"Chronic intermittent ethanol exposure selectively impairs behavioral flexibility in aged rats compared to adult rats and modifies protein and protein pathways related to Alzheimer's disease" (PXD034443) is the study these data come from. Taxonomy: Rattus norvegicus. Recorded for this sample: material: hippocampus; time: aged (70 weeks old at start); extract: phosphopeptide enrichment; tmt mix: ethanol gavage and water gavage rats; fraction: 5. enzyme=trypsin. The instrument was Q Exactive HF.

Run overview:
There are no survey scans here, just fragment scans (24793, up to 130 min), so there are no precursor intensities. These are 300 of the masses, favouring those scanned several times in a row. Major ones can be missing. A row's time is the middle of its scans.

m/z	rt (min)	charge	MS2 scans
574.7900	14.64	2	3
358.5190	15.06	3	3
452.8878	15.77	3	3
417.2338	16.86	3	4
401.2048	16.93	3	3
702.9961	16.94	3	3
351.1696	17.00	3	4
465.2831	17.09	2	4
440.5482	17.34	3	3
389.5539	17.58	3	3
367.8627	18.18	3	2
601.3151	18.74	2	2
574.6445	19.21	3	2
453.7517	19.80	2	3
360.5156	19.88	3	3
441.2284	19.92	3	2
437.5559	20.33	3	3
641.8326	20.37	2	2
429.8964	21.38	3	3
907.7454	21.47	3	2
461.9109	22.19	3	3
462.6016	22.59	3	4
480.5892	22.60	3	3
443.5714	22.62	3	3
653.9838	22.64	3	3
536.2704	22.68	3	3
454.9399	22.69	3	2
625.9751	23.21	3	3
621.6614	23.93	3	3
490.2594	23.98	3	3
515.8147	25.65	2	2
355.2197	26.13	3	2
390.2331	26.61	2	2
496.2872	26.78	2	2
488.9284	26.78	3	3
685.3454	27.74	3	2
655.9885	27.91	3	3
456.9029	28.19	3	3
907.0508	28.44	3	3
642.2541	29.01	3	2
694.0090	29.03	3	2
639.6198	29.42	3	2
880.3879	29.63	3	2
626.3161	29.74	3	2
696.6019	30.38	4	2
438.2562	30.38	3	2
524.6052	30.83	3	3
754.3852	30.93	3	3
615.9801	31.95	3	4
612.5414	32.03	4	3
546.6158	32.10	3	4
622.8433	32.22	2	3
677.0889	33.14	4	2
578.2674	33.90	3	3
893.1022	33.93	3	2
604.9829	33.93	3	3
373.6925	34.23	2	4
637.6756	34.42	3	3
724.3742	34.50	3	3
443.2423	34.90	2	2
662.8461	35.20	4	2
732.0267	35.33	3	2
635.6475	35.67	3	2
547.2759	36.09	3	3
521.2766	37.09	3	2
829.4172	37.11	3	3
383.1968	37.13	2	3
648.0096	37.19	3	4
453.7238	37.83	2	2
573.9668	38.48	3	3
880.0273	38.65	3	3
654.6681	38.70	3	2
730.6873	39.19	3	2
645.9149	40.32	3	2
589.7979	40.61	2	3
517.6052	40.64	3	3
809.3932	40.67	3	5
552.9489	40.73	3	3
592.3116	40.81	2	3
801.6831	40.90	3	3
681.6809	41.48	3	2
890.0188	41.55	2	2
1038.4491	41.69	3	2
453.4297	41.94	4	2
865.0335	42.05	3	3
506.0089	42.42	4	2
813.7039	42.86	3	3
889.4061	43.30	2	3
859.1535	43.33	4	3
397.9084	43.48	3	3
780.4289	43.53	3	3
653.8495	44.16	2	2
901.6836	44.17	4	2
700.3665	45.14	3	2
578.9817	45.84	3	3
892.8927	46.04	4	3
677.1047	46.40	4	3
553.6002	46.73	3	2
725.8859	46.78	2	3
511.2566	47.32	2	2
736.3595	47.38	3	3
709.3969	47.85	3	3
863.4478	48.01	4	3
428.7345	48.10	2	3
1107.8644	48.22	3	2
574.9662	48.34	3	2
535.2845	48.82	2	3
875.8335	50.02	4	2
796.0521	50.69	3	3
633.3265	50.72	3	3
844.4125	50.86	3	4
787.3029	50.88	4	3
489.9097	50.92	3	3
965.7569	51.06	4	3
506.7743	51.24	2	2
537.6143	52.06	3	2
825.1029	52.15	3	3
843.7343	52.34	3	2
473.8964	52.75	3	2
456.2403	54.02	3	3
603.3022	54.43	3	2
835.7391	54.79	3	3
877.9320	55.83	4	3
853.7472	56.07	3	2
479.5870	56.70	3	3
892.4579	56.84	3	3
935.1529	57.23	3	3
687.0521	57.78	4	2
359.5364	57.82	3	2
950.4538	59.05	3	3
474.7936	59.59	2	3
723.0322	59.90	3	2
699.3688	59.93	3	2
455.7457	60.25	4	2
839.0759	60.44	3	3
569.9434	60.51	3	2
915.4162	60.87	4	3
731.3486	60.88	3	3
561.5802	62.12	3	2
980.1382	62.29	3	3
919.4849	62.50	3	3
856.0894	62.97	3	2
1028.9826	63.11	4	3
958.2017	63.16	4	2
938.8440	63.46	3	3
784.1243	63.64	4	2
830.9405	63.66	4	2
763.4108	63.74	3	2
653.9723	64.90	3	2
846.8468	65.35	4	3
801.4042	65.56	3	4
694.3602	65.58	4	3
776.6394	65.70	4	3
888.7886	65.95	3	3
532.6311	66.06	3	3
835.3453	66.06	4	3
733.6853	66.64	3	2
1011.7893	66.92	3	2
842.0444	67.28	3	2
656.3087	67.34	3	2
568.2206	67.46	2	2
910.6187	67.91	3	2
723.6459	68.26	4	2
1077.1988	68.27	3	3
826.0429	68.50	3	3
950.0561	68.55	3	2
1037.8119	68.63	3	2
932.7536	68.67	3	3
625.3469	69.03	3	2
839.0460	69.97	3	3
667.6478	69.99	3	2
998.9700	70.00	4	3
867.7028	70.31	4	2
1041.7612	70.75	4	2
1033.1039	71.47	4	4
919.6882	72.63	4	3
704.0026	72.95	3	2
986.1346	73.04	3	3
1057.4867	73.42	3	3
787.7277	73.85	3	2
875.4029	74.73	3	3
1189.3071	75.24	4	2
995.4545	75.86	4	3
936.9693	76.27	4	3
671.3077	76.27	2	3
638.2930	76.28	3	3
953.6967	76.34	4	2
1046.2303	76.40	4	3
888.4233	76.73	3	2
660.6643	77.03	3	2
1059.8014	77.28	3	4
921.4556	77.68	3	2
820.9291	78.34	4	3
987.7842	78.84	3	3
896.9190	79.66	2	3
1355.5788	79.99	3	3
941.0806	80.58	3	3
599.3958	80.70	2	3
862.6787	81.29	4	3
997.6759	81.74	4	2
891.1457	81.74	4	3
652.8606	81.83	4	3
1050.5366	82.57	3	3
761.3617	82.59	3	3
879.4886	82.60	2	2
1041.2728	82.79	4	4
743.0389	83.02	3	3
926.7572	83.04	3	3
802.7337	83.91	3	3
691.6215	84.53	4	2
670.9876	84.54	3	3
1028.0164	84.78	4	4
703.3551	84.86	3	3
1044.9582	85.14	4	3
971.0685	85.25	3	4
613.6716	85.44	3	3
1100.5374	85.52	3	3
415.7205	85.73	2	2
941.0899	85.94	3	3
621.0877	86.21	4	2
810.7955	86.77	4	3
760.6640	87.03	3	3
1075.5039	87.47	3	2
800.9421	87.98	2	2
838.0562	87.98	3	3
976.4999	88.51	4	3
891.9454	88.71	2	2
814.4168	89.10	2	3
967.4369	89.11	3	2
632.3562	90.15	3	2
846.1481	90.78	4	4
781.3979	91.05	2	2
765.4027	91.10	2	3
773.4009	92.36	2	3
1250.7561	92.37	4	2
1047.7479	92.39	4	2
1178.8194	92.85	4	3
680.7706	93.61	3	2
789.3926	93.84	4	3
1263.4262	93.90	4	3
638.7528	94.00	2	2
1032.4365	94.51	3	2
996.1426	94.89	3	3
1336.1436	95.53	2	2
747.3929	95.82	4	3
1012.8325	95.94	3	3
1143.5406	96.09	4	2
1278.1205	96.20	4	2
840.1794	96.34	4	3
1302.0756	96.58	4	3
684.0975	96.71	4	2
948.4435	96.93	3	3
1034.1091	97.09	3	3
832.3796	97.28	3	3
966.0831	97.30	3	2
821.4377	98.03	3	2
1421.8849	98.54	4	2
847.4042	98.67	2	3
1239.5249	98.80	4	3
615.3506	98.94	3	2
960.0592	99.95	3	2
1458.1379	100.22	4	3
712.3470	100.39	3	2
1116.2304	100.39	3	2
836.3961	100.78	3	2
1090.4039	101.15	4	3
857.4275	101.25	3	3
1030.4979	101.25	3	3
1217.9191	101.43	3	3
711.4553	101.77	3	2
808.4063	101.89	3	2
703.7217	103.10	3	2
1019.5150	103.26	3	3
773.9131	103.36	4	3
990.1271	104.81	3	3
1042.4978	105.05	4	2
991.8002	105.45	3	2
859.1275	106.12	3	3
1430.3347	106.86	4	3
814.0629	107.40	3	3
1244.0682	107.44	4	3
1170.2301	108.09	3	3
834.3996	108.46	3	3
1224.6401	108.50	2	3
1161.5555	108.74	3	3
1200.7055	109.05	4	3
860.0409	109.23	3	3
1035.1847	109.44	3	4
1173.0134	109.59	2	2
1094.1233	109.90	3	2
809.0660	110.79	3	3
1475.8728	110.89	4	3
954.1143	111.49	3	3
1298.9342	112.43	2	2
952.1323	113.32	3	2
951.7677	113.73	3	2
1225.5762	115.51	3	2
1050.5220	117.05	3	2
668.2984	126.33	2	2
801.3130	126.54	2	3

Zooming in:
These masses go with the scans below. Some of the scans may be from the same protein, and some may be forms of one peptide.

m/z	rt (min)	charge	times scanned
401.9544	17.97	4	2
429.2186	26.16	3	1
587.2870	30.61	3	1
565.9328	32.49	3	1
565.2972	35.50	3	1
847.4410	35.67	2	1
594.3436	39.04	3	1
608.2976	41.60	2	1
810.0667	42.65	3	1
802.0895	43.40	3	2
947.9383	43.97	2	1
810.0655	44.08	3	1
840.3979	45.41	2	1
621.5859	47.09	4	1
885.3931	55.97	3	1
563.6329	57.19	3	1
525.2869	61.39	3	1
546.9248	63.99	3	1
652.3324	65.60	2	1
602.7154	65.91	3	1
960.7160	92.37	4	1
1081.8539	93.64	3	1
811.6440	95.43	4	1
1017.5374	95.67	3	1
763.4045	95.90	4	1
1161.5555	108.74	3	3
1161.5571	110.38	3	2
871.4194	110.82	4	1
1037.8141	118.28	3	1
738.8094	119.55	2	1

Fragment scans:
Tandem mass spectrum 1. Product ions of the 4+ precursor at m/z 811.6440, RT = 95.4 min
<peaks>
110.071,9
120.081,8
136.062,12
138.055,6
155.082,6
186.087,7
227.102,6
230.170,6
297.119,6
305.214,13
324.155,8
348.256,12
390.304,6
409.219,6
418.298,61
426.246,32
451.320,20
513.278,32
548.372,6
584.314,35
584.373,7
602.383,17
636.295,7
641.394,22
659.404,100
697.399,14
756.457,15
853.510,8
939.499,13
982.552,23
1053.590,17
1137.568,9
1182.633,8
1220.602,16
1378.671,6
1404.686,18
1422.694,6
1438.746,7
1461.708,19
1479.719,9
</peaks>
Putative peptide: (tmtpro)-LPSGPPEAEGQADLGPSTS(ph)EQNLASPGPR
Probability correct: 0.80
Alternatives: (tmtpro)-LPSGPPEAEGQADLGPS(ph)TSEQNLASPGPR 0.15; (tmtpro)-LPSGPPEAEGQADLGPST(ph)SEQNLASPGPR 0.05
From: C2 calcium-dependent domain containing 4C (C2cd4c, A0ABK0LDH7)
Identified fragments, assuming the first:
155.08,internal GP
186.09,internal GQ
227.10,internal PE
305.21,intact tag
324.16,internal PPE
390.30,a1
409.22,y4-NH3
418.30,b1
426.25,y4
513.28,y5
584.31,y6
584.37,b3-H2O
602.38,b3
641.39,b4-H2O
659.40,b4
697.40,y7
756.46,b5
853.51,b6
939.50,y9
982.55,b7
1053.59,b8
1137.57,y11-H3PO4
1182.63,b9
1422.69,y14-H3PO4
1438.75,b12
1479.72,y15-H3PO4

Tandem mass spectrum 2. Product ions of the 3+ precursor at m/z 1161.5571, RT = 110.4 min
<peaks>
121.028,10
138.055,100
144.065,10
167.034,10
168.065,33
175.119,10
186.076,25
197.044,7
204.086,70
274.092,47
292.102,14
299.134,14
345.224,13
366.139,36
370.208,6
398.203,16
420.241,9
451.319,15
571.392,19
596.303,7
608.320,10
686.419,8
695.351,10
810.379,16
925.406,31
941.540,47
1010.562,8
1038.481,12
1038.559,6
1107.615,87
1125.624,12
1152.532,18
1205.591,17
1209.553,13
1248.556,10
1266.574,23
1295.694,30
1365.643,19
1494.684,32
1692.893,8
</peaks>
Putative peptide: (tmtpro)-DTSSN(deam)DINGGVEPTPSNVSTPS(ph)PSADLLGLR
Probability correct: 0.90
Alternatives: none in contention
From: AP-2 complex subunit alpha (Ap2a1, A6JAU3)
Identified fragments:
175.12,y1
299.13,internal PSN
345.22,y3
398.20,internal PSNV
420.24,b1
571.39,y5
596.30,internal PTPSNV
608.32,b3
686.42,y6
695.35,b4
810.38,b5
925.41,b6
941.54,y9
1010.56,y10-H3PO4
1038.48,b7
1107.62,y11-H3PO4
1152.53,b8
1205.59,y11
1209.55,b9
1248.56,b10-H2O
1266.57,b10
1295.69,y13-H3PO4
1365.64,b11
1494.68,b12
1692.89,y17-H3PO4

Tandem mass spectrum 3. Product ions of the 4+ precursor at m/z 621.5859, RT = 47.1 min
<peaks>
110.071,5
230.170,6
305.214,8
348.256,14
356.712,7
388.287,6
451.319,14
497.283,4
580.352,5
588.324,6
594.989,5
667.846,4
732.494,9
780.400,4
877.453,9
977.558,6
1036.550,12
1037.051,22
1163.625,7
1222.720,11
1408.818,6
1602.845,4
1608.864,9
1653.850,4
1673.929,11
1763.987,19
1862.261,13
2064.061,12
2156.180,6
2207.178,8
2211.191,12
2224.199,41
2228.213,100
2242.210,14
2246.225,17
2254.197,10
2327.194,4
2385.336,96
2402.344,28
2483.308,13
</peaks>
Putative peptide: (tmtpro)-NHRPVS(ph)ADGNYRPLAK(tmtpro)
Probability correct: 0.90
Alternatives: none in contention
From: Pericentriolar material 1 (Pcm1, A0A8I5ZUW5)
Identified fragments:
110.07,Imm-H
305.21,intact tag
356.71,b3++
451.32,y1
667.85,b10-H3PO4++
732.49,y4
877.45,y13-H2O++
977.56,b6-H3PO4
1163.63,b8-H3PO4
1222.72,y8
1653.85,b12-H3PO4
1673.93,y13-H3PO4
2483.31,precursor

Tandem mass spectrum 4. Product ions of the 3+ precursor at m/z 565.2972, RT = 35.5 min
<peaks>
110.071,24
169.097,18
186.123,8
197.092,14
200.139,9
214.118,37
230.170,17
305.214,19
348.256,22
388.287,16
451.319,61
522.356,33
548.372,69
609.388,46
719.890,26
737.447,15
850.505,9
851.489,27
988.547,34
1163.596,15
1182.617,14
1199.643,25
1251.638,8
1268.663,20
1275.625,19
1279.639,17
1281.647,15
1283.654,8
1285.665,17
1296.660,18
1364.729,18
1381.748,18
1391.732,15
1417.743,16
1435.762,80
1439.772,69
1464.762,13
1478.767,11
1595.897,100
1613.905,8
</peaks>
Putative peptide: (tmtpro)-S(ph)VASDRDQK(tmtpro)
Probability correct: 0.55
Alternatives: (tmtpro)-SVAS(ph)DRDQK(tmtpro) 0.35
From: XK-related protein 4 (Xkr4, Q5GH59)
Identified fragments, assuming the first:
305.21,intact tag
451.32,y1
850.51,y4

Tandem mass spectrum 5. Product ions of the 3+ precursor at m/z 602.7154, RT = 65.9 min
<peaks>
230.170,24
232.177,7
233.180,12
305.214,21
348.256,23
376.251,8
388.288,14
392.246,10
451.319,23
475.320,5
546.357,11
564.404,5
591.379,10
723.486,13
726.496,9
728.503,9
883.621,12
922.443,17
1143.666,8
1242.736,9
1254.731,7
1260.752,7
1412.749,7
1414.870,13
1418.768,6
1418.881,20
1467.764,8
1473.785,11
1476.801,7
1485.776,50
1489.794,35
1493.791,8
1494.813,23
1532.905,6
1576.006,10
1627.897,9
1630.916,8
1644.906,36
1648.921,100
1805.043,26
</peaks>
Putative peptide: (tmtpro)-K(tmtpro)SMSTVIK(tmtpro)
Probability correct: 0.45
Alternatives: (tmtpro)-K(tmtpro)SMSTVLK(tmtpro) 0.45
From: Plasma membrane calcium-transporting ATPase 1 (Atp2b1, P11505) (or a close relative)
Identified fragments, assuming the first:
305.21,intact tag
451.32,y1
564.40,y2
1143.67,b5
1242.74,b6

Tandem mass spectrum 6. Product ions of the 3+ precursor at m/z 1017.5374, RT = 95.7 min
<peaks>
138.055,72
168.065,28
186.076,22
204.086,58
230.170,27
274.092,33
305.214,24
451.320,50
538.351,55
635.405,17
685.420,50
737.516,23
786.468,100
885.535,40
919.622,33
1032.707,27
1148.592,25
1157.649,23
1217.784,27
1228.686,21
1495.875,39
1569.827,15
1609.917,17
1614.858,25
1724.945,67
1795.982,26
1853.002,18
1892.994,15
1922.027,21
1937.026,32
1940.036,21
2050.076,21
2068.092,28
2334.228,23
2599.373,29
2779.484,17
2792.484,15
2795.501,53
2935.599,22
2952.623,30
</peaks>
Putative peptide: (tmtpro)-K(tmtpro)LS(ph)IGQYDNDAGSQVTFSK(tmtpro)
Probability correct: 0.99
Alternatives: none in contention
From: Tensin 3 (Tns3, A0A8I6A502)
Identified fragments:
305.21,intact tag
451.32,y1
538.35,y2
685.42,y3
737.52,b1
786.47,y4
885.54,y5
919.62,b3-H3PO4
1032.71,b4-H3PO4
1157.65,y8
1217.78,b6-H3PO4
1228.69,y9
1495.88,b8-H3PO4
1609.92,b9-H3PO4
1724.95,b10-H3PO4
1795.98,b11-H3PO4
1853.00,b12-H3PO4
1940.04,b13-H3PO4
2068.09,b14-H3PO4

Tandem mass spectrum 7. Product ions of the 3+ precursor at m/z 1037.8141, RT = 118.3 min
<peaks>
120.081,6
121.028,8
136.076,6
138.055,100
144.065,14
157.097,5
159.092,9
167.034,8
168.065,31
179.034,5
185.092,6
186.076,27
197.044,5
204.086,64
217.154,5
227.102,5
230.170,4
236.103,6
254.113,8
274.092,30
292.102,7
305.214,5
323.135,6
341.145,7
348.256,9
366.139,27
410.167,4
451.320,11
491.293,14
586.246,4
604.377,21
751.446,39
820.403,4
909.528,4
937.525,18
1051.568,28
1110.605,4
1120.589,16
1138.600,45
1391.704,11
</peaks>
Putative peptide: (tmtpro)-WLFWNSPSS(ph)PSSSAAGSASPSSSSSAVV
Probability correct: 0.30
Alternatives: (tmtpro)-WLFWNSPSSPSSSAAGSAS(ph)PSSSSSAVV 0.30
From: Rho-related BTB domain containing 2 (Rhobtb2, A0ABK0KXC8), if the peptide is right
Identified fragments, assuming the first:
120.08,Imm-F
159.09,Imm-W
217.15,y2
305.21,intact tag
491.29,b1
604.38,b2
751.45,b3
820.40,y9
909.53,a4
937.53,b4
1051.57,b5
1110.61,a6
1120.59,b6-H2O
1138.60,b6
1391.70,b9-H3PO4

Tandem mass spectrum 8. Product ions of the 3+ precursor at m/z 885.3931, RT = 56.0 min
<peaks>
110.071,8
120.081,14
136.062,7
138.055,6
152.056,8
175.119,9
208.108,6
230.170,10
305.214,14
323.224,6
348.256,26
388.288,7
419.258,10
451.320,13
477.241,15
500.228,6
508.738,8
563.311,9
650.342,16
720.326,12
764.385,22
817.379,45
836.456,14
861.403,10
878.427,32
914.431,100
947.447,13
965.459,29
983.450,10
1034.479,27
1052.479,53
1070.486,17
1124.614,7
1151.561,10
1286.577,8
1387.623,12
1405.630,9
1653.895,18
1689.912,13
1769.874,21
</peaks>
Putative peptide: (tmtpro)-NSGSNNSSVTSFSS(ph)PPQDSSQR
Probability correct: 0.95
Alternatives: none in contention
From: WD repeat domain 47 (Wdr47, G3V9M3)
Identified fragments:
120.08,Imm-F
175.12,y1
305.21,intact tag
419.26,b1
477.24,y4
563.31,b3
650.34,b4
720.33,y6
764.39,b5
817.38,y7
861.40,b6-NH3
878.43,b6
914.43,y8
947.45,b7-H2O
965.46,b7
983.45,y9-H3PO4
1034.48,b8-H2O
1070.49,y10-H3PO4
1151.56,b9
1405.63,y13-H3PO4

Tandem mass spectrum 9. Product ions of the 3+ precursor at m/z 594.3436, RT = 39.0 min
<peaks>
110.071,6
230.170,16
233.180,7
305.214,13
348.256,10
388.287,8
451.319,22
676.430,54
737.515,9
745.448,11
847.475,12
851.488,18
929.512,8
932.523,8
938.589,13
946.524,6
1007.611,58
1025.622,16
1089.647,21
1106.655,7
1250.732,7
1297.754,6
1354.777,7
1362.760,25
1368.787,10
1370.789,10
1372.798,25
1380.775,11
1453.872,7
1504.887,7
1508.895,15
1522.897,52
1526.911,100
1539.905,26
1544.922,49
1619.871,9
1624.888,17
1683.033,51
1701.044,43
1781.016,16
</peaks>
Putative peptide: (tmtpro)-NK(tmtpro)SS(ph)QPK(tmtpro)
Probability correct: 0.90
Alternatives: none in contention
From: A-kinase anchor protein 13 (Akap13, F1M3G7)
Identified fragments:
305.21,intact tag
451.32,y1
676.43,y3
745.45,y4-H3PO4
938.59,b3
1007.61,b4-H3PO4
1362.76,y6
1781.02,precursor

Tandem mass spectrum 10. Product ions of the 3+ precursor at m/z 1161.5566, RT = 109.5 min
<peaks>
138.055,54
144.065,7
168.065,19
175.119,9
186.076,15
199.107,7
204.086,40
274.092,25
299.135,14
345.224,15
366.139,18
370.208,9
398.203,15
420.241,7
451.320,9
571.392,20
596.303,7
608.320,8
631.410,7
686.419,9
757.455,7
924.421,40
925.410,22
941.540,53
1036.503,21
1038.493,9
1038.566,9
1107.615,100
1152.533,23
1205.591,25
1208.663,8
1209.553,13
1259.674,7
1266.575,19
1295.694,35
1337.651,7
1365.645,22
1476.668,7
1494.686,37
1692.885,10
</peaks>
The same precursor as scan 2. A modification may sit on another residue here, which would move the fragments between the two sites. The peaks in common include that scan's b11, b12, y1, y3, y5, y6, y9 and y11.
Putative peptide: (tmtpro)-DTSSNDIN(deam)GGVEPTPSNVSTPS(ph)PSADLLGLR
Probability correct: 0.70
Alternatives: (tmtpro)-DTSSN(deam)DINGGVEPTPSNVSTPS(ph)PSADLLGLR 0.20
From: AP-2 complex subunit alpha (Ap2a1, A6JAU3)
Identified fragments, assuming the first:
175.12,y1
199.11,internal PT
299.14,internal PSN
345.22,y3
398.20,internal PSNV
420.24,b1
571.39,y5
596.30,internal PTPSNV
608.32,b3
686.42,y6
757.46,y7
924.42,b6
941.54,y9
1107.62,y11-H3PO4
1152.53,b8
1205.59,y11
1208.66,y12-H3PO4
1209.55,b9
1266.58,b10
1295.69,y13-H3PO4
1337.65,a11
1365.65,b11
1476.67,b12-H2O
1494.69,b12
1692.89,y17-H3PO4

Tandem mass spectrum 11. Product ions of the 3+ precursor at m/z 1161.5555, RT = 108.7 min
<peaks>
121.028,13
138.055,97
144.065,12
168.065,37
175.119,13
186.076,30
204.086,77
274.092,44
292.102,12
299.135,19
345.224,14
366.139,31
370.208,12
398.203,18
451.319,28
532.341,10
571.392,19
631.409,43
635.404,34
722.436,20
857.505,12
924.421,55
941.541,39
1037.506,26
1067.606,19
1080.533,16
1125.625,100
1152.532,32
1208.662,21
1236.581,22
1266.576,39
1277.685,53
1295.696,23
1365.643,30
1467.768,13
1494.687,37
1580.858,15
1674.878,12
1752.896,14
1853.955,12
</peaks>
Same precursor as scan 2, but 2 min earlier. A modification may sit on another residue here, which would move the fragments between the two sites. Shared peaks include scan 2's b8, b10, b11, b12, y1, y3, y5 and y9.
Putative peptide: (tmtpro)-DTSSNDIN(deam)GGVEPTPSNVS(ph)TPSPSADLLGLR
Probability correct: 0.90
Alternatives: none in contention
From: AP-2 complex subunit alpha (Ap2a1, A6JAU3)
Identified fragments:
175.12,y1
299.14,internal PSN
345.22,y3
398.20,internal PSNV
571.39,y5
924.42,b6
941.54,y9
1037.51,b7
1125.63,y11
1152.53,b8
1208.66,y12-H2O
1266.58,b10
1295.70,y13-H3PO4
1365.64,b11
1494.69,b12

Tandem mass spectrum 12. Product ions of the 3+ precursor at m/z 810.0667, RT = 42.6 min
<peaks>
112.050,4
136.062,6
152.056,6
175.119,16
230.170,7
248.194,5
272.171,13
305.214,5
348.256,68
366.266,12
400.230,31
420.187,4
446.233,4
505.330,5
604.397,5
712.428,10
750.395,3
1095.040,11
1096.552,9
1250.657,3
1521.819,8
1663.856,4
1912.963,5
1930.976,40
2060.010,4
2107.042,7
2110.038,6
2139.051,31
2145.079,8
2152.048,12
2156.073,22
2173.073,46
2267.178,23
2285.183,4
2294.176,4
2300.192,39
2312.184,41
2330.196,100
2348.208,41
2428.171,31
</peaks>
Putative peptide: (tmtpro)-TVVSSGSAAGEGEARPST(ph)PQR
Probability correct: 0.70
Alternatives: (tmtpro)-TVVSSGSAAGEGEARPS(ph)TPQR 0.15
From: XK-related protein 4 (Xkr4, Q5GH59)
Identified fragments, assuming the first:
175.12,y1
305.21,intact tag
400.23,y3
505.33,b2
604.40,b3
1250.66,b11
1663.86,b15
1930.98,b18-H3PO4
2156.07,b20-H3PO4
2428.17,precursor

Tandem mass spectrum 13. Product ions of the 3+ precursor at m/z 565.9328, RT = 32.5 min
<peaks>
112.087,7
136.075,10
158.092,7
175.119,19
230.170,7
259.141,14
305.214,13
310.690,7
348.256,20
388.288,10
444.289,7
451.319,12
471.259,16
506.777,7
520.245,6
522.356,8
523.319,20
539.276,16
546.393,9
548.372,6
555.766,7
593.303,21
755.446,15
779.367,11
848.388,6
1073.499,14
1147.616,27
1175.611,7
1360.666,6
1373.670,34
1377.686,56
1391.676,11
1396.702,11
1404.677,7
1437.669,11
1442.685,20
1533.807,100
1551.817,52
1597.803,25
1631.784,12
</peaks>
Putative peptide: (tmtpro)-RPQS(ph)ADAYM(ox)TR
Probability correct: 0.99
Alternatives: none in contention
From: WD repeat domain 47 (Wdr47, G3V9M3)
Identified fragments:
112.09,Imm-R-NH3
136.08,Imm-Y
158.09,y1-NH3
175.12,y1
259.14,y2-NH3
305.21,intact tag
471.26,b6-H3PO4++
506.78,b7-H3PO4++
520.25,b6++
555.77,b7++
593.30,y5-CH4SO
755.45,b4-H3PO4
779.37,y7-CH4SO
1175.61,b8-H3PO4

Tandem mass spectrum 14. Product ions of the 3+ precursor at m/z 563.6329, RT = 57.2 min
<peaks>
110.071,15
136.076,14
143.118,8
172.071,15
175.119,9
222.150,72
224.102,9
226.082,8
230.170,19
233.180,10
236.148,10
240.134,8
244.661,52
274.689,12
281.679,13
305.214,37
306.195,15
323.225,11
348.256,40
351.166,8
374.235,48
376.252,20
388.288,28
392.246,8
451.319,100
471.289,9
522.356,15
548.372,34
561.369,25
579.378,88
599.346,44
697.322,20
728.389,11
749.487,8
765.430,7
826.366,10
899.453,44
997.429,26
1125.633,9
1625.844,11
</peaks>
Putative peptide: (tmtpro)-S(ph)PQENGIQK(tmtpro)
Probability correct: 0.99
Alternatives: none in contention
From: Oxysterol-binding protein (Osbpl2, A6KMB6)
Identified fragments:
281.68,y2-NH3++
305.21,intact tag
451.32,y1
471.29,b2-H3PO4
561.37,y2-H2O
579.38,y2
599.35,b3-H3PO4
697.32,b3
728.39,b4-H3PO4
749.49,y4
826.37,b4
899.45,b6-H3PO4
997.43,b6

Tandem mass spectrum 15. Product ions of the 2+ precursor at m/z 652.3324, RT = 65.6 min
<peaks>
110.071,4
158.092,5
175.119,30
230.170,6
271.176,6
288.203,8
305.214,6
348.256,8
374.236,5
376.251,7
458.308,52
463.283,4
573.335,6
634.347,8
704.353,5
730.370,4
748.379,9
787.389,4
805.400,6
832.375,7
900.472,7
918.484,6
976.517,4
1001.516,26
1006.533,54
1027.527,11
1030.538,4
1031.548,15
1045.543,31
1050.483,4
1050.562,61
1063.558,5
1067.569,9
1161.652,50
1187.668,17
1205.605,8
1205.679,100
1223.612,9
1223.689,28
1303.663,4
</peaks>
Putative peptide: (tmtpro)-AST(ph)SDGILR
Probability correct: 0.50
Alternatives: (tmtpro)-ASTS(ph)DGILR 0.45
From: Rho-related BTB domain containing 2 (Rhobtb2, A0ABK0KXC8)
Identified fragments, assuming the first:
158.09,y1-NH3
175.12,y1
271.18,y2-NH3
288.20,y2
305.21,intact tag
348.26,a1
376.25,b1
458.31,y4
463.28,b2
573.34,y5
748.38,b5-H3PO4
805.40,b6-H3PO4
918.48,b7-H3PO4
1303.66,precursor

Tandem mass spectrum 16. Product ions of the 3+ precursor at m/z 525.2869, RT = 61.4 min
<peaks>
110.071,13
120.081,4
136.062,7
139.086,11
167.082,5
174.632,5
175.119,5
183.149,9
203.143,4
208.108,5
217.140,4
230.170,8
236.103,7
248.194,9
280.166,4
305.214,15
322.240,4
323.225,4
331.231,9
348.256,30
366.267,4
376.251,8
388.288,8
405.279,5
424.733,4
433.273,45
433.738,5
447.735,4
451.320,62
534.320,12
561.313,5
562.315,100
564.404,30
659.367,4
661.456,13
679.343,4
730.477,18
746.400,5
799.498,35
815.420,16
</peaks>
Putative peptide: (tmtpro)-QEPSS(ph)PLK(tmtpro)
Probability correct: 0.98
Alternatives: none in contention
From: Tyrosine-protein phosphatase non-receptor type 13 (Ptpn13, G3V9S3)
Identified fragments:
305.21,intact tag
331.23,y3++
405.28,a1
433.27,b1
451.32,y1
534.32,a2
562.32,b2
564.40,y2
659.37,b3
661.46,y3
730.48,y4-H3PO4
746.40,b4
815.42,b5-H3PO4

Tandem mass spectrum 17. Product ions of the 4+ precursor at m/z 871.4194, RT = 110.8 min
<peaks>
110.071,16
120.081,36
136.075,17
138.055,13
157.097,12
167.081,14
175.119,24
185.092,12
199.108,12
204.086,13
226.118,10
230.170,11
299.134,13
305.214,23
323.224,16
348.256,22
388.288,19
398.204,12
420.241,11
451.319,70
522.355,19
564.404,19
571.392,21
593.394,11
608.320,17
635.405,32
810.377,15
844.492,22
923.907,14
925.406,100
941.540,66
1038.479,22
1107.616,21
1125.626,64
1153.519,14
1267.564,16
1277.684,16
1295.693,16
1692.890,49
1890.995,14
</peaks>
Same neutral mass as scan 2, at another charge and at about the same time. A modification may sit on another residue here, which would move the fragments between the two sites. The peaks in common include scan 2's b1, b3, b5, b6, y1, y5 and y9.
Putative peptide: (tmtpro)-DTSSN(deam)DINGGVEPT(ph)PSNVSTPSPSADLLGLR
Probability correct: 0.90
Alternatives: none in contention
From: AP-2 complex subunit alpha (Ap2a1, A6JAU3)
Identified fragments:
157.10,internal GV
167.08,internal PS-H2O
175.12,y1
185.09,internal PS
199.11,internal TP
299.13,internal PSN
305.21,intact tag
398.20,internal PSNV
420.24,b1
571.39,y5
608.32,b3
810.38,b5
844.49,y8
925.41,b6
941.54,y9
1107.62,y11-H2O
1125.63,y11
1295.69,y13-H2O
1692.89,y17-H2O
1891.00,y19-H3PO4

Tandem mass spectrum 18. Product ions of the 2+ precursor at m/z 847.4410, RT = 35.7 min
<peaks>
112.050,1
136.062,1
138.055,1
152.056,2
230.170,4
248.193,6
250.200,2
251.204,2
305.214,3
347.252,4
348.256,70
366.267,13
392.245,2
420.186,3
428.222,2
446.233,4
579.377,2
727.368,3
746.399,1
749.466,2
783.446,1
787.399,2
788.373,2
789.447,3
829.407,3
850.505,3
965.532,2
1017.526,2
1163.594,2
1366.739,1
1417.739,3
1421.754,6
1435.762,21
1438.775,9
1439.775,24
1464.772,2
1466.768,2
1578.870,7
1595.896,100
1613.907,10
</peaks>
Putative peptide: (tmtpro)-SVAS(ph)DRDQK(tmtpro)
Probability correct: 0.85
Alternatives: none in contention
From: XK-related protein 4 (Xkr4, Q5GH59)
Identified fragments:
305.21,intact tag
392.25,b1
579.38,y2
746.40,b5-H3PO4
850.51,y4
965.53,y5
1017.53,b7-H3PO4

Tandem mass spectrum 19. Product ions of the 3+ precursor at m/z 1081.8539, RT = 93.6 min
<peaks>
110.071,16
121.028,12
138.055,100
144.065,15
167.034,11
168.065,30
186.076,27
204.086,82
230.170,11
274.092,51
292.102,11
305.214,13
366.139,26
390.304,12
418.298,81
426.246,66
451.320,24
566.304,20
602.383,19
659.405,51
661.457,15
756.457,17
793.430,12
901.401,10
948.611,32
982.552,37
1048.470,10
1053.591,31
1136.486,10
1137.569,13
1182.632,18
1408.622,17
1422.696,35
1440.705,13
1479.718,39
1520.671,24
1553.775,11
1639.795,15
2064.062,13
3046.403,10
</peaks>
Putative peptide: (tmtpro)-LPSGPPEAEGQADLGPSTSEQNLAS(ph)PGPR
Probability correct: 0.99
Alternatives: none in contention
From: C2 calcium-dependent domain containing 4C (C2cd4c, A0ABK0LDH7)
Identified fragments:
305.21,intact tag
390.30,a1
418.30,b1
426.25,y4
566.30,y6-H3PO4
602.38,b3
659.41,b4
756.46,b5
793.43,y8-H3PO4
982.55,b7
1053.59,b8
1137.57,y11-H3PO4
1182.63,b9
1422.70,y14-H3PO4
1479.72,y15-H3PO4
1520.67,y14
1553.78,b13

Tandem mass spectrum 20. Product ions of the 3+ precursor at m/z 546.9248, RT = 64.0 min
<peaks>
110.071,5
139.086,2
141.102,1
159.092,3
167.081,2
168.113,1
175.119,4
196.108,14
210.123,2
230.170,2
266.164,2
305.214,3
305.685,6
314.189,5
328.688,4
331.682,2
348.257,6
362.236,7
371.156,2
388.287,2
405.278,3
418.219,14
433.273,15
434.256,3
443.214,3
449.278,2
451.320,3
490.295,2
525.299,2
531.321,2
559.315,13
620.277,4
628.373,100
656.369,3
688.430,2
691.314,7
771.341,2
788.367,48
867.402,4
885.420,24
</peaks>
Putative peptide: (tmtpro)-GAGS(ph)PPPASDWGR
Probability correct: 0.99
Alternatives: none in contention
From: F-box only protein 4 (Fbxo4, A6KGC3)
Identified fragments:
159.09,Imm-W
175.12,y1
305.21,intact tag
362.24,b1
371.16,internal PASD
405.28,a2
418.22,y3
433.27,b2
443.21,y8++
490.30,b3
559.32,b4-H3PO4
620.28,y5
656.37,b5-H3PO4
691.31,y6
771.34,y7-NH3
788.37,y7
867.40,y8-H2O
885.42,y8

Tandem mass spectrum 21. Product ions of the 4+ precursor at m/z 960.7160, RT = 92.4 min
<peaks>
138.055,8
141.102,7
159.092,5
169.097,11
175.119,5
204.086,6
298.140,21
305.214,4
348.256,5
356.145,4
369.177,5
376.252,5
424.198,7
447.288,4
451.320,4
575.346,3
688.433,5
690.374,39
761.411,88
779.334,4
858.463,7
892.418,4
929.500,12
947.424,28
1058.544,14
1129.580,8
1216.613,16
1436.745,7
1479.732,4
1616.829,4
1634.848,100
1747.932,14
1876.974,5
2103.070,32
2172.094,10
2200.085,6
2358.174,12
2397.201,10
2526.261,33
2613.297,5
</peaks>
Putative peptide: (tmtpro)-AAGADAPAEASPAWS(ph)PEEIPTGK(tmtpro)PGMETQER
Probability correct: 0.99
Alternatives: none in contention
From: A-kinase anchor protein 13 (Akap13, F1M3G7)
Identified fragments:
141.10,internal AP-CO
159.09,Imm-W
169.10,internal AP
175.12,y1
298.14,internal PAE
305.21,intact tag
348.26,a1
356.15,internal PEE
369.18,internal APAE
376.25,b1
447.29,b2
575.35,b4
688.43,internal PTGK(tmtpro)
690.37,b5
761.41,b6
858.46,b7
929.50,b8
947.42,y8
1058.54,b9
1129.58,b10
1216.61,b11
1436.75,y10
1616.83,y12-H2O
1634.85,y12
1747.93,y13
1876.97,y14
2103.07,y16
2172.09,y17-H3PO4
2358.17,y18-H3PO4
2526.26,y20-H3PO4
2613.30,y21-H3PO4

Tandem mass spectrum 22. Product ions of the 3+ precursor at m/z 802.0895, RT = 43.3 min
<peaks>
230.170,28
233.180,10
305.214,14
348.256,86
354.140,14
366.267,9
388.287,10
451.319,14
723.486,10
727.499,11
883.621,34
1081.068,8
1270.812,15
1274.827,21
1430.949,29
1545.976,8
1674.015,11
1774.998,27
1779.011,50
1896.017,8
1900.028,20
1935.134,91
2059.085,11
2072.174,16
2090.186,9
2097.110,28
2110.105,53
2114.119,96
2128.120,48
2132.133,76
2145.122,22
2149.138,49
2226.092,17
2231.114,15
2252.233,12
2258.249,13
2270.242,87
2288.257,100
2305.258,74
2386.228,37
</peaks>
Putative peptide: no confident match

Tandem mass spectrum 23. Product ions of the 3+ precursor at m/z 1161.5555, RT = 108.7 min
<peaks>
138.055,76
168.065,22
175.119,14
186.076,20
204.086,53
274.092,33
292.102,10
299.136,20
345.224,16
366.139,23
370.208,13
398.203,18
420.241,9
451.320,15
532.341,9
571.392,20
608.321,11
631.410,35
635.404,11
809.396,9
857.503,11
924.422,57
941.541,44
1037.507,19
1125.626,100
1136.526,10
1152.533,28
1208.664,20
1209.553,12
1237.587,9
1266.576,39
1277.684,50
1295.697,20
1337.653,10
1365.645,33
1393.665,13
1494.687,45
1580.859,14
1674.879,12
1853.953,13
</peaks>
Same precursor as scan 11 and at about the same time. Shared peaks include scan 11's b10, b11, b12, y1, y3, y5, y9 and y11.
Putative peptide: (tmtpro)-DTSSNDIN(deam)GGVEPTPSNVS(ph)TPSPSADLLGLR
Probability correct: 0.90
Alternatives: none in contention
From: AP-2 complex subunit alpha (Ap2a1, A6JAU3)
Identified fragments:
175.12,y1
299.14,internal PSN
345.22,y3
398.20,internal PSNV
420.24,b1
571.39,y5
608.32,b3
809.40,b5
924.42,b6
941.54,y9
1037.51,b7
1125.63,y11
1152.53,b8
1208.66,y12-H2O
1209.55,b9
1266.58,b10
1295.70,y13-H3PO4
1337.65,a11
1365.65,b11
1393.67,y13
1494.69,b12

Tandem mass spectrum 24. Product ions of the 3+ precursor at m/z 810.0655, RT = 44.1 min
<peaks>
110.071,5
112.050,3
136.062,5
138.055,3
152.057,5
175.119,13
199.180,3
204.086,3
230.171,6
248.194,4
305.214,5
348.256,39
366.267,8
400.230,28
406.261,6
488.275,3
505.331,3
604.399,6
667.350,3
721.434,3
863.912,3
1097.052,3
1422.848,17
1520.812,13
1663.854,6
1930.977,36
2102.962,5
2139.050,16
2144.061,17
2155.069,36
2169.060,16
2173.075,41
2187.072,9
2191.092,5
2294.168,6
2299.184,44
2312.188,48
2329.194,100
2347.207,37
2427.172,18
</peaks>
Putative peptide: (tmtpro)-TVVSSGSAAGEGEARPST(ph)PQR
Probability correct: 0.45
Alternatives: (tmtpro)-TVVS(ph)SGSAAGEGEARPSTPQR 0.20; (tmtpro)-TVVSSGSAAGEGEARPS(ph)TPQR 0.10; (tmtpro)-TVVSS(ph)GSAAGEGEARPSTPQR 0.10
From: XK-related protein 4 (Xkr4, Q5GH59)
Identified fragments, assuming the first:
175.12,y1
305.21,intact tag
400.23,y3
406.26,b1
505.33,b2
604.40,b3
667.35,y6-H3PO4
863.91,y18-H3PO4++
1663.85,b15
1930.98,b18-H3PO4

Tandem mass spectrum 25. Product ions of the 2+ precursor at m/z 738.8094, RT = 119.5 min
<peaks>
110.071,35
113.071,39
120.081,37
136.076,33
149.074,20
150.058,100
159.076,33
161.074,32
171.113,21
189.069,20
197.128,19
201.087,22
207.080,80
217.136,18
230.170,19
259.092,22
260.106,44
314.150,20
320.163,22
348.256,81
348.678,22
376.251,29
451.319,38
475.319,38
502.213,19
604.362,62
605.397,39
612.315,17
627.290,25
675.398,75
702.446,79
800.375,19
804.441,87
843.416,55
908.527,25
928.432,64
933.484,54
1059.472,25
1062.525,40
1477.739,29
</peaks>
Putative peptide: no reliable match

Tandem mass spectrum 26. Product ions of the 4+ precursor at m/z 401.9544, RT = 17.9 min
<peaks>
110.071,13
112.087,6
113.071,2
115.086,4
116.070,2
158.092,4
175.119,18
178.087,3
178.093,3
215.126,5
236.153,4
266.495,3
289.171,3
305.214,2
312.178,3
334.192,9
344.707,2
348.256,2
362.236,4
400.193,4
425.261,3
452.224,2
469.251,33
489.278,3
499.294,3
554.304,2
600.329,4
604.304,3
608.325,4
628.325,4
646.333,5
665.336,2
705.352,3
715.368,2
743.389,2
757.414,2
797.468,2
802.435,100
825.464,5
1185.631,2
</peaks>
Putative peptide: (tmtpro)-ASRS(ph)HQELHR
Probability correct: 0.65
Alternatives: (tmtpro)-AS(ph)RSHQELHR 0.35
From: Actin-associated protein FAM107A (Fam107a, M0R3K6)
Identified fragments, assuming the first:
110.07,Imm-H
112.09,Imm-R-NH3
158.09,y1-NH3
175.12,y1
305.21,intact tag
312.18,y2
344.71,b4-H3PO4++
348.26,a1
425.26,y3
554.30,y4
665.34,y5-NH3
825.46,b5-H3PO4

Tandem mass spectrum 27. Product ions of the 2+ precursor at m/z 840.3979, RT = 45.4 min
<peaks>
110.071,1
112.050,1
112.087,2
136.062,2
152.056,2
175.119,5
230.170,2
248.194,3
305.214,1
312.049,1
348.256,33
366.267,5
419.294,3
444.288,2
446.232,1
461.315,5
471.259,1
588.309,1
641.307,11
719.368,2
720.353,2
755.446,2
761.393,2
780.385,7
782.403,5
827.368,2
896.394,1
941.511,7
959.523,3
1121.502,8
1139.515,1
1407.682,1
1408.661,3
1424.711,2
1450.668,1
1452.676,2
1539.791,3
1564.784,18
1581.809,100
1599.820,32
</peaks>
Putative peptide: (tmtpro)-RPQS(ph)ADAYMTR
Probability correct: 0.99
Alternatives: none in contention
From: WD repeat domain 47 (Wdr47, G3V9M3)
Identified fragments:
112.09,Imm-R-NH3
175.12,y1
305.21,intact tag
461.32,b1
471.26,b6-H3PO4++
588.31,b8-H3PO4++
641.31,y5
755.45,b4-H3PO4
827.37,y7
896.39,y8-H3PO4
941.51,b6-H3PO4
1121.50,y10-H3PO4
1407.68,b10-H3PO4

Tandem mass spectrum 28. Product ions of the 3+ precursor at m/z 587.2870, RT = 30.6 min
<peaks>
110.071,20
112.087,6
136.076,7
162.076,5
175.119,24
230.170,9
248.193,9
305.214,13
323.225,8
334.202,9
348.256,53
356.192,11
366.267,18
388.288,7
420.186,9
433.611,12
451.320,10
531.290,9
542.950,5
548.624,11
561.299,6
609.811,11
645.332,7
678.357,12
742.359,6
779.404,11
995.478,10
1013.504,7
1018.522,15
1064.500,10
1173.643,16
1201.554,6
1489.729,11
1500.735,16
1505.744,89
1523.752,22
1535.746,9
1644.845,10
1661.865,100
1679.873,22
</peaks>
Putative peptide: (tmtpro)-RHS(ph)SETFSAPTR
Probability correct: 0.99
Alternatives: none in contention
From: Insulin receptor substrate 1 (Irs1, P35570)
Identified fragments:
110.07,Imm-H
112.09,Imm-R-NH3
175.12,y1
305.21,intact tag
334.20,b3-H3PO4++
356.19,y3-NH3
531.29,y5
609.81,b8-H3PO4++
645.33,b9-H3PO4++
678.36,y6
779.40,y7
995.48,y9
1201.55,y11-H3PO4

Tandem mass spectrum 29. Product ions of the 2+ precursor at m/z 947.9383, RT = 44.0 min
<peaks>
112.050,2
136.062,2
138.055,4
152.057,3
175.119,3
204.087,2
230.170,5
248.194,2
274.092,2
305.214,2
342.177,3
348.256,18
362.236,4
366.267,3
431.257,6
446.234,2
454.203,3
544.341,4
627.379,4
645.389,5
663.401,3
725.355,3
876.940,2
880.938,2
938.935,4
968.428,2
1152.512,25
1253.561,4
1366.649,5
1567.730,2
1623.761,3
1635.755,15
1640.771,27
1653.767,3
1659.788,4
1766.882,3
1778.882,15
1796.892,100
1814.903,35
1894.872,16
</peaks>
Putative peptide: (tmtpro)-GS(ph)LTPSSSSSSSSPSR
Probability correct: 0.90
Alternatives: none in contention
From: Sprouty-related, EVH1 domain containing 3 (Spred3, A0ABK0LXY1)
Identified fragments:
175.12,y1
305.21,intact tag
342.18,y3-NH3
362.24,b1
431.26,b2-H3PO4
446.23,y4
544.34,b3-H3PO4
645.39,b4-H3PO4
725.36,b4-H2O
938.94,precursor-H2O++
968.43,y10
1152.51,y12
1253.56,y13
1366.65,y14
1894.87,precursor

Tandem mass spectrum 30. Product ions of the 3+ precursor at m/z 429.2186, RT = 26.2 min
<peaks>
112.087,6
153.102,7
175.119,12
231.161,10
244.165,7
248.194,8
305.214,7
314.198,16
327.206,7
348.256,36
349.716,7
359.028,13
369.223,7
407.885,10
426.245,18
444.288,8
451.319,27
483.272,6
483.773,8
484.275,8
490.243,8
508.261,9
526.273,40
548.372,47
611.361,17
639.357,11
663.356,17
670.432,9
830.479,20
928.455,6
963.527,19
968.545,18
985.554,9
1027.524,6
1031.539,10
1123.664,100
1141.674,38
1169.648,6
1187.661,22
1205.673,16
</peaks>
Putative peptide: (tmtpro)-RPS(ph)APM(ox)AR
Probability correct: 0.90
Alternatives: none in contention
From: Tubulin polyglutamylase complex subunit 1 (Tpgs1, D4A463)
Identified fragments:
112.09,Imm-R-NH3
175.12,y1
231.16,b1++
305.21,intact tag
314.20,b3-H3PO4++
349.72,b4-H3PO4++
407.89,precursor-CH4SO+++
426.25,y4-CH4SO
490.24,y4

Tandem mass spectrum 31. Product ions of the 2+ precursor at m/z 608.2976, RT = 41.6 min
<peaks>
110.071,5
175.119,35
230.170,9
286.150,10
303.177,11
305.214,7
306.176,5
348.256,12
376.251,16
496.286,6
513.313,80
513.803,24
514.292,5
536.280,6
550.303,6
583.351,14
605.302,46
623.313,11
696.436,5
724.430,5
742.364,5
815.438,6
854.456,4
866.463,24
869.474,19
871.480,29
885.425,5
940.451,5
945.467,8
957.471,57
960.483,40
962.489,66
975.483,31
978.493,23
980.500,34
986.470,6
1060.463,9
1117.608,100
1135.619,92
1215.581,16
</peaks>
Putative peptide: (tmtpro)-AC(cam)S(ph)PLQR
Probability correct: 0.99
Alternatives: none in contention
From: Dihydropyrimidine dehydrogenase [NADP(+)] (Dpyd, O89000)
Identified fragments:
175.12,y1
286.15,y2-NH3
303.18,y2
305.21,intact tag
348.26,a1
376.25,b1
496.29,y4-NH3
513.31,y4
536.28,b2
605.30,b3-H3PO4
742.36,y6-H3PO4
815.44,b5-H3PO4
1215.58,precursor

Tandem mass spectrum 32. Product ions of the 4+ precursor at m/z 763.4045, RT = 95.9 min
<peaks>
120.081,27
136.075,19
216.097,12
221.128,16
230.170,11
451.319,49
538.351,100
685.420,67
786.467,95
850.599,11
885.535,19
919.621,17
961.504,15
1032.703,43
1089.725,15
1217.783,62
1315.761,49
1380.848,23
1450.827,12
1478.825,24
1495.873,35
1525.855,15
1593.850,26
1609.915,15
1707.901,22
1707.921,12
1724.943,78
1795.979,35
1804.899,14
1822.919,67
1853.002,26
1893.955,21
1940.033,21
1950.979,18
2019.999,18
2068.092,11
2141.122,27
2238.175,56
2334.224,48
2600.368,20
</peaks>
The same neutral mass as scan 6, in a different charge state and at about the same time. Recurring here: that scan's y1, y2, y3, y4 and y5.
Putative peptide: (tmtpro)-K(tmtpro)LS(ph)IGQYDNDAGSQVTFSK(tmtpro)
Probability correct: 0.99
Alternatives: none in contention
From: Tensin 3 (Tns3, A0A8I6A502)
Identified fragments:
120.08,Imm-F
136.08,Imm-Y
216.10,internal SQ
451.32,y1
538.35,y2
685.42,y3
786.47,y4
850.60,b2
885.54,y5
919.62,b3-H3PO4
1032.70,b4-H3PO4
1089.73,b5-H3PO4
1217.78,b6-H3PO4
1315.76,b6
1380.85,b7-H3PO4
1450.83,a7
1478.83,b7
1495.87,b8-H3PO4
1593.85,b8
1609.92,b9-H3PO4
1707.90,b9
1724.94,b10-H3PO4
1795.98,b11-H3PO4
1804.90,b10-H2O
1822.92,b10
1853.00,b12-H3PO4
1893.96,b11
1940.03,b13-H3PO4
1950.98,b12
2020.00,b13-H2O
2068.09,b14-H3PO4

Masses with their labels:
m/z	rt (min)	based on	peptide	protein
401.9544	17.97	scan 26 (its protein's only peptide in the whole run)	(tmtpro)-ASRS(ph)HQELHR (site uncertain)	Fam107a (rests on one peptide)
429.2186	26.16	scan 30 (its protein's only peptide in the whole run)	(tmtpro)-RPS(ph)APM(ox)AR	Tpgs1 (rests on one peptide)
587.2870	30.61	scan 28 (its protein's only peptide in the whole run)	(tmtpro)-RHS(ph)SETFSAPTR	Irs1 (rests on one peptide)
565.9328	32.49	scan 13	(tmtpro)-RPQS(ph)ADAYM(ox)TR	Wdr47
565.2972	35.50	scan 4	(tmtpro)-S(ph)VASDRDQK(tmtpro) (site uncertain)	Xkr4
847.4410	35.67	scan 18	(tmtpro)-SVAS(ph)DRDQK(tmtpro)	Xkr4
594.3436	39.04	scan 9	(tmtpro)-NK(tmtpro)SS(ph)QPK(tmtpro)	Akap13
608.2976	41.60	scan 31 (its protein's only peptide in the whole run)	(tmtpro)-AC(cam)S(ph)PLQR	Dpyd (rests on one peptide)
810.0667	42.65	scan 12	(tmtpro)-TVVSSGSAAGEGEARPST(ph)PQR (site uncertain)	Xkr4
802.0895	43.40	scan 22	not assigned	-
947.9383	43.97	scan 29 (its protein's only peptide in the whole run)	(tmtpro)-GS(ph)LTPSSSSSSSSPSR	Spred3 (rests on one peptide)
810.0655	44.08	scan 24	(tmtpro)-TVVSSGSAAGEGEARPST(ph)PQR (site uncertain)	Xkr4
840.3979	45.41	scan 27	(tmtpro)-RPQS(ph)ADAYMTR	Wdr47
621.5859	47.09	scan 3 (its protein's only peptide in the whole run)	(tmtpro)-NHRPVS(ph)ADGNYRPLAK(tmtpro)	Pcm1 (rests on one peptide)
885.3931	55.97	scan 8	(tmtpro)-NSGSNNSSVTSFSS(ph)PPQDSSQR	Wdr47
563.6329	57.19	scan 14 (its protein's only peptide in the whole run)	(tmtpro)-S(ph)PQENGIQK(tmtpro)	Osbpl2 (rests on one peptide)
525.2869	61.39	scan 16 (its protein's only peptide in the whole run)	(tmtpro)-QEPSS(ph)PLK(tmtpro)	Ptpn13 (rests on one peptide)
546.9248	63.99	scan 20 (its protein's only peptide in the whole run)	(tmtpro)-GAGS(ph)PPPASDWGR	Fbxo4 (rests on one peptide)
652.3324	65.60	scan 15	(tmtpro)-AST(ph)SDGILR (site uncertain)	Rhobtb2
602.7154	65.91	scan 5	(tmtpro)-K(tmtpro)SMSTVIK(tmtpro) (I or L uncertain)	Atp2b1 (or a close relative)
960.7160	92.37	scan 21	(tmtpro)-AAGADAPAEASPAWS(ph)PEEIPTGK(tmtpro)PGMETQER	Akap13
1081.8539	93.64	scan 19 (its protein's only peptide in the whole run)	(tmtpro)-LPSGPPEAEGQADLGPSTSEQNLAS(ph)PGPR	C2cd4c (rests on one peptide)
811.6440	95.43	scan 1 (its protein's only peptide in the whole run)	(tmtpro)-LPSGPPEAEGQADLGPSTS(ph)EQNLASPGPR (site uncertain)	C2cd4c (rests on one peptide)
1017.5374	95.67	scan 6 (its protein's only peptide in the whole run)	(tmtpro)-K(tmtpro)LS(ph)IGQYDNDAGSQVTFSK(tmtpro)	Tns3 (rests on one peptide)
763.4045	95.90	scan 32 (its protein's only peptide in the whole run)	(tmtpro)-K(tmtpro)LS(ph)IGQYDNDAGSQVTFSK(tmtpro)	Tns3 (rests on one peptide)
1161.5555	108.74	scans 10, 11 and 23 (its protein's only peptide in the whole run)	(tmtpro)-DTSSNDIN(deam)GGVEPTPSNVS(ph)TPSPSADLLGLR	Ap2a1 (rests on one peptide)
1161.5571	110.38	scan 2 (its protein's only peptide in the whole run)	(tmtpro)-DTSSN(deam)DINGGVEPTPSNVSTPS(ph)PSADLLGLR	Ap2a1 (rests on one peptide)
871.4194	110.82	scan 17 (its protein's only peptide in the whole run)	(tmtpro)-DTSSN(deam)DINGGVEPT(ph)PSNVSTPSPSADLLGLR	Ap2a1 (rests on one peptide)
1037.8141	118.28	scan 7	(tmtpro)-WLFWNSPSS(ph)PSSSAAGSASPSSSSSAVV (only a guess)	Rhobtb2, if the peptide is right
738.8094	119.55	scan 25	not assigned	-

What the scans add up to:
- Scans 4, 12, 18 and 24: 2 peptides of XK-related protein 4 (Xkr4, Q5GH59). These scans cover residues 191-211 and 551-559 of its 647 residues.
- Scans 8, 13 and 27: 2 peptides of WD repeat domain 47 (Wdr47, G3V9M3). These scans cover residues 308-318 and 518-539 of its 928 residues.
- Scans 9 and 21: 2 peptides of A-kinase anchor protein 13 (Akap13, F1M3G7). These scans cover residues 530-560 and 1827-1833 of its 2760 residues.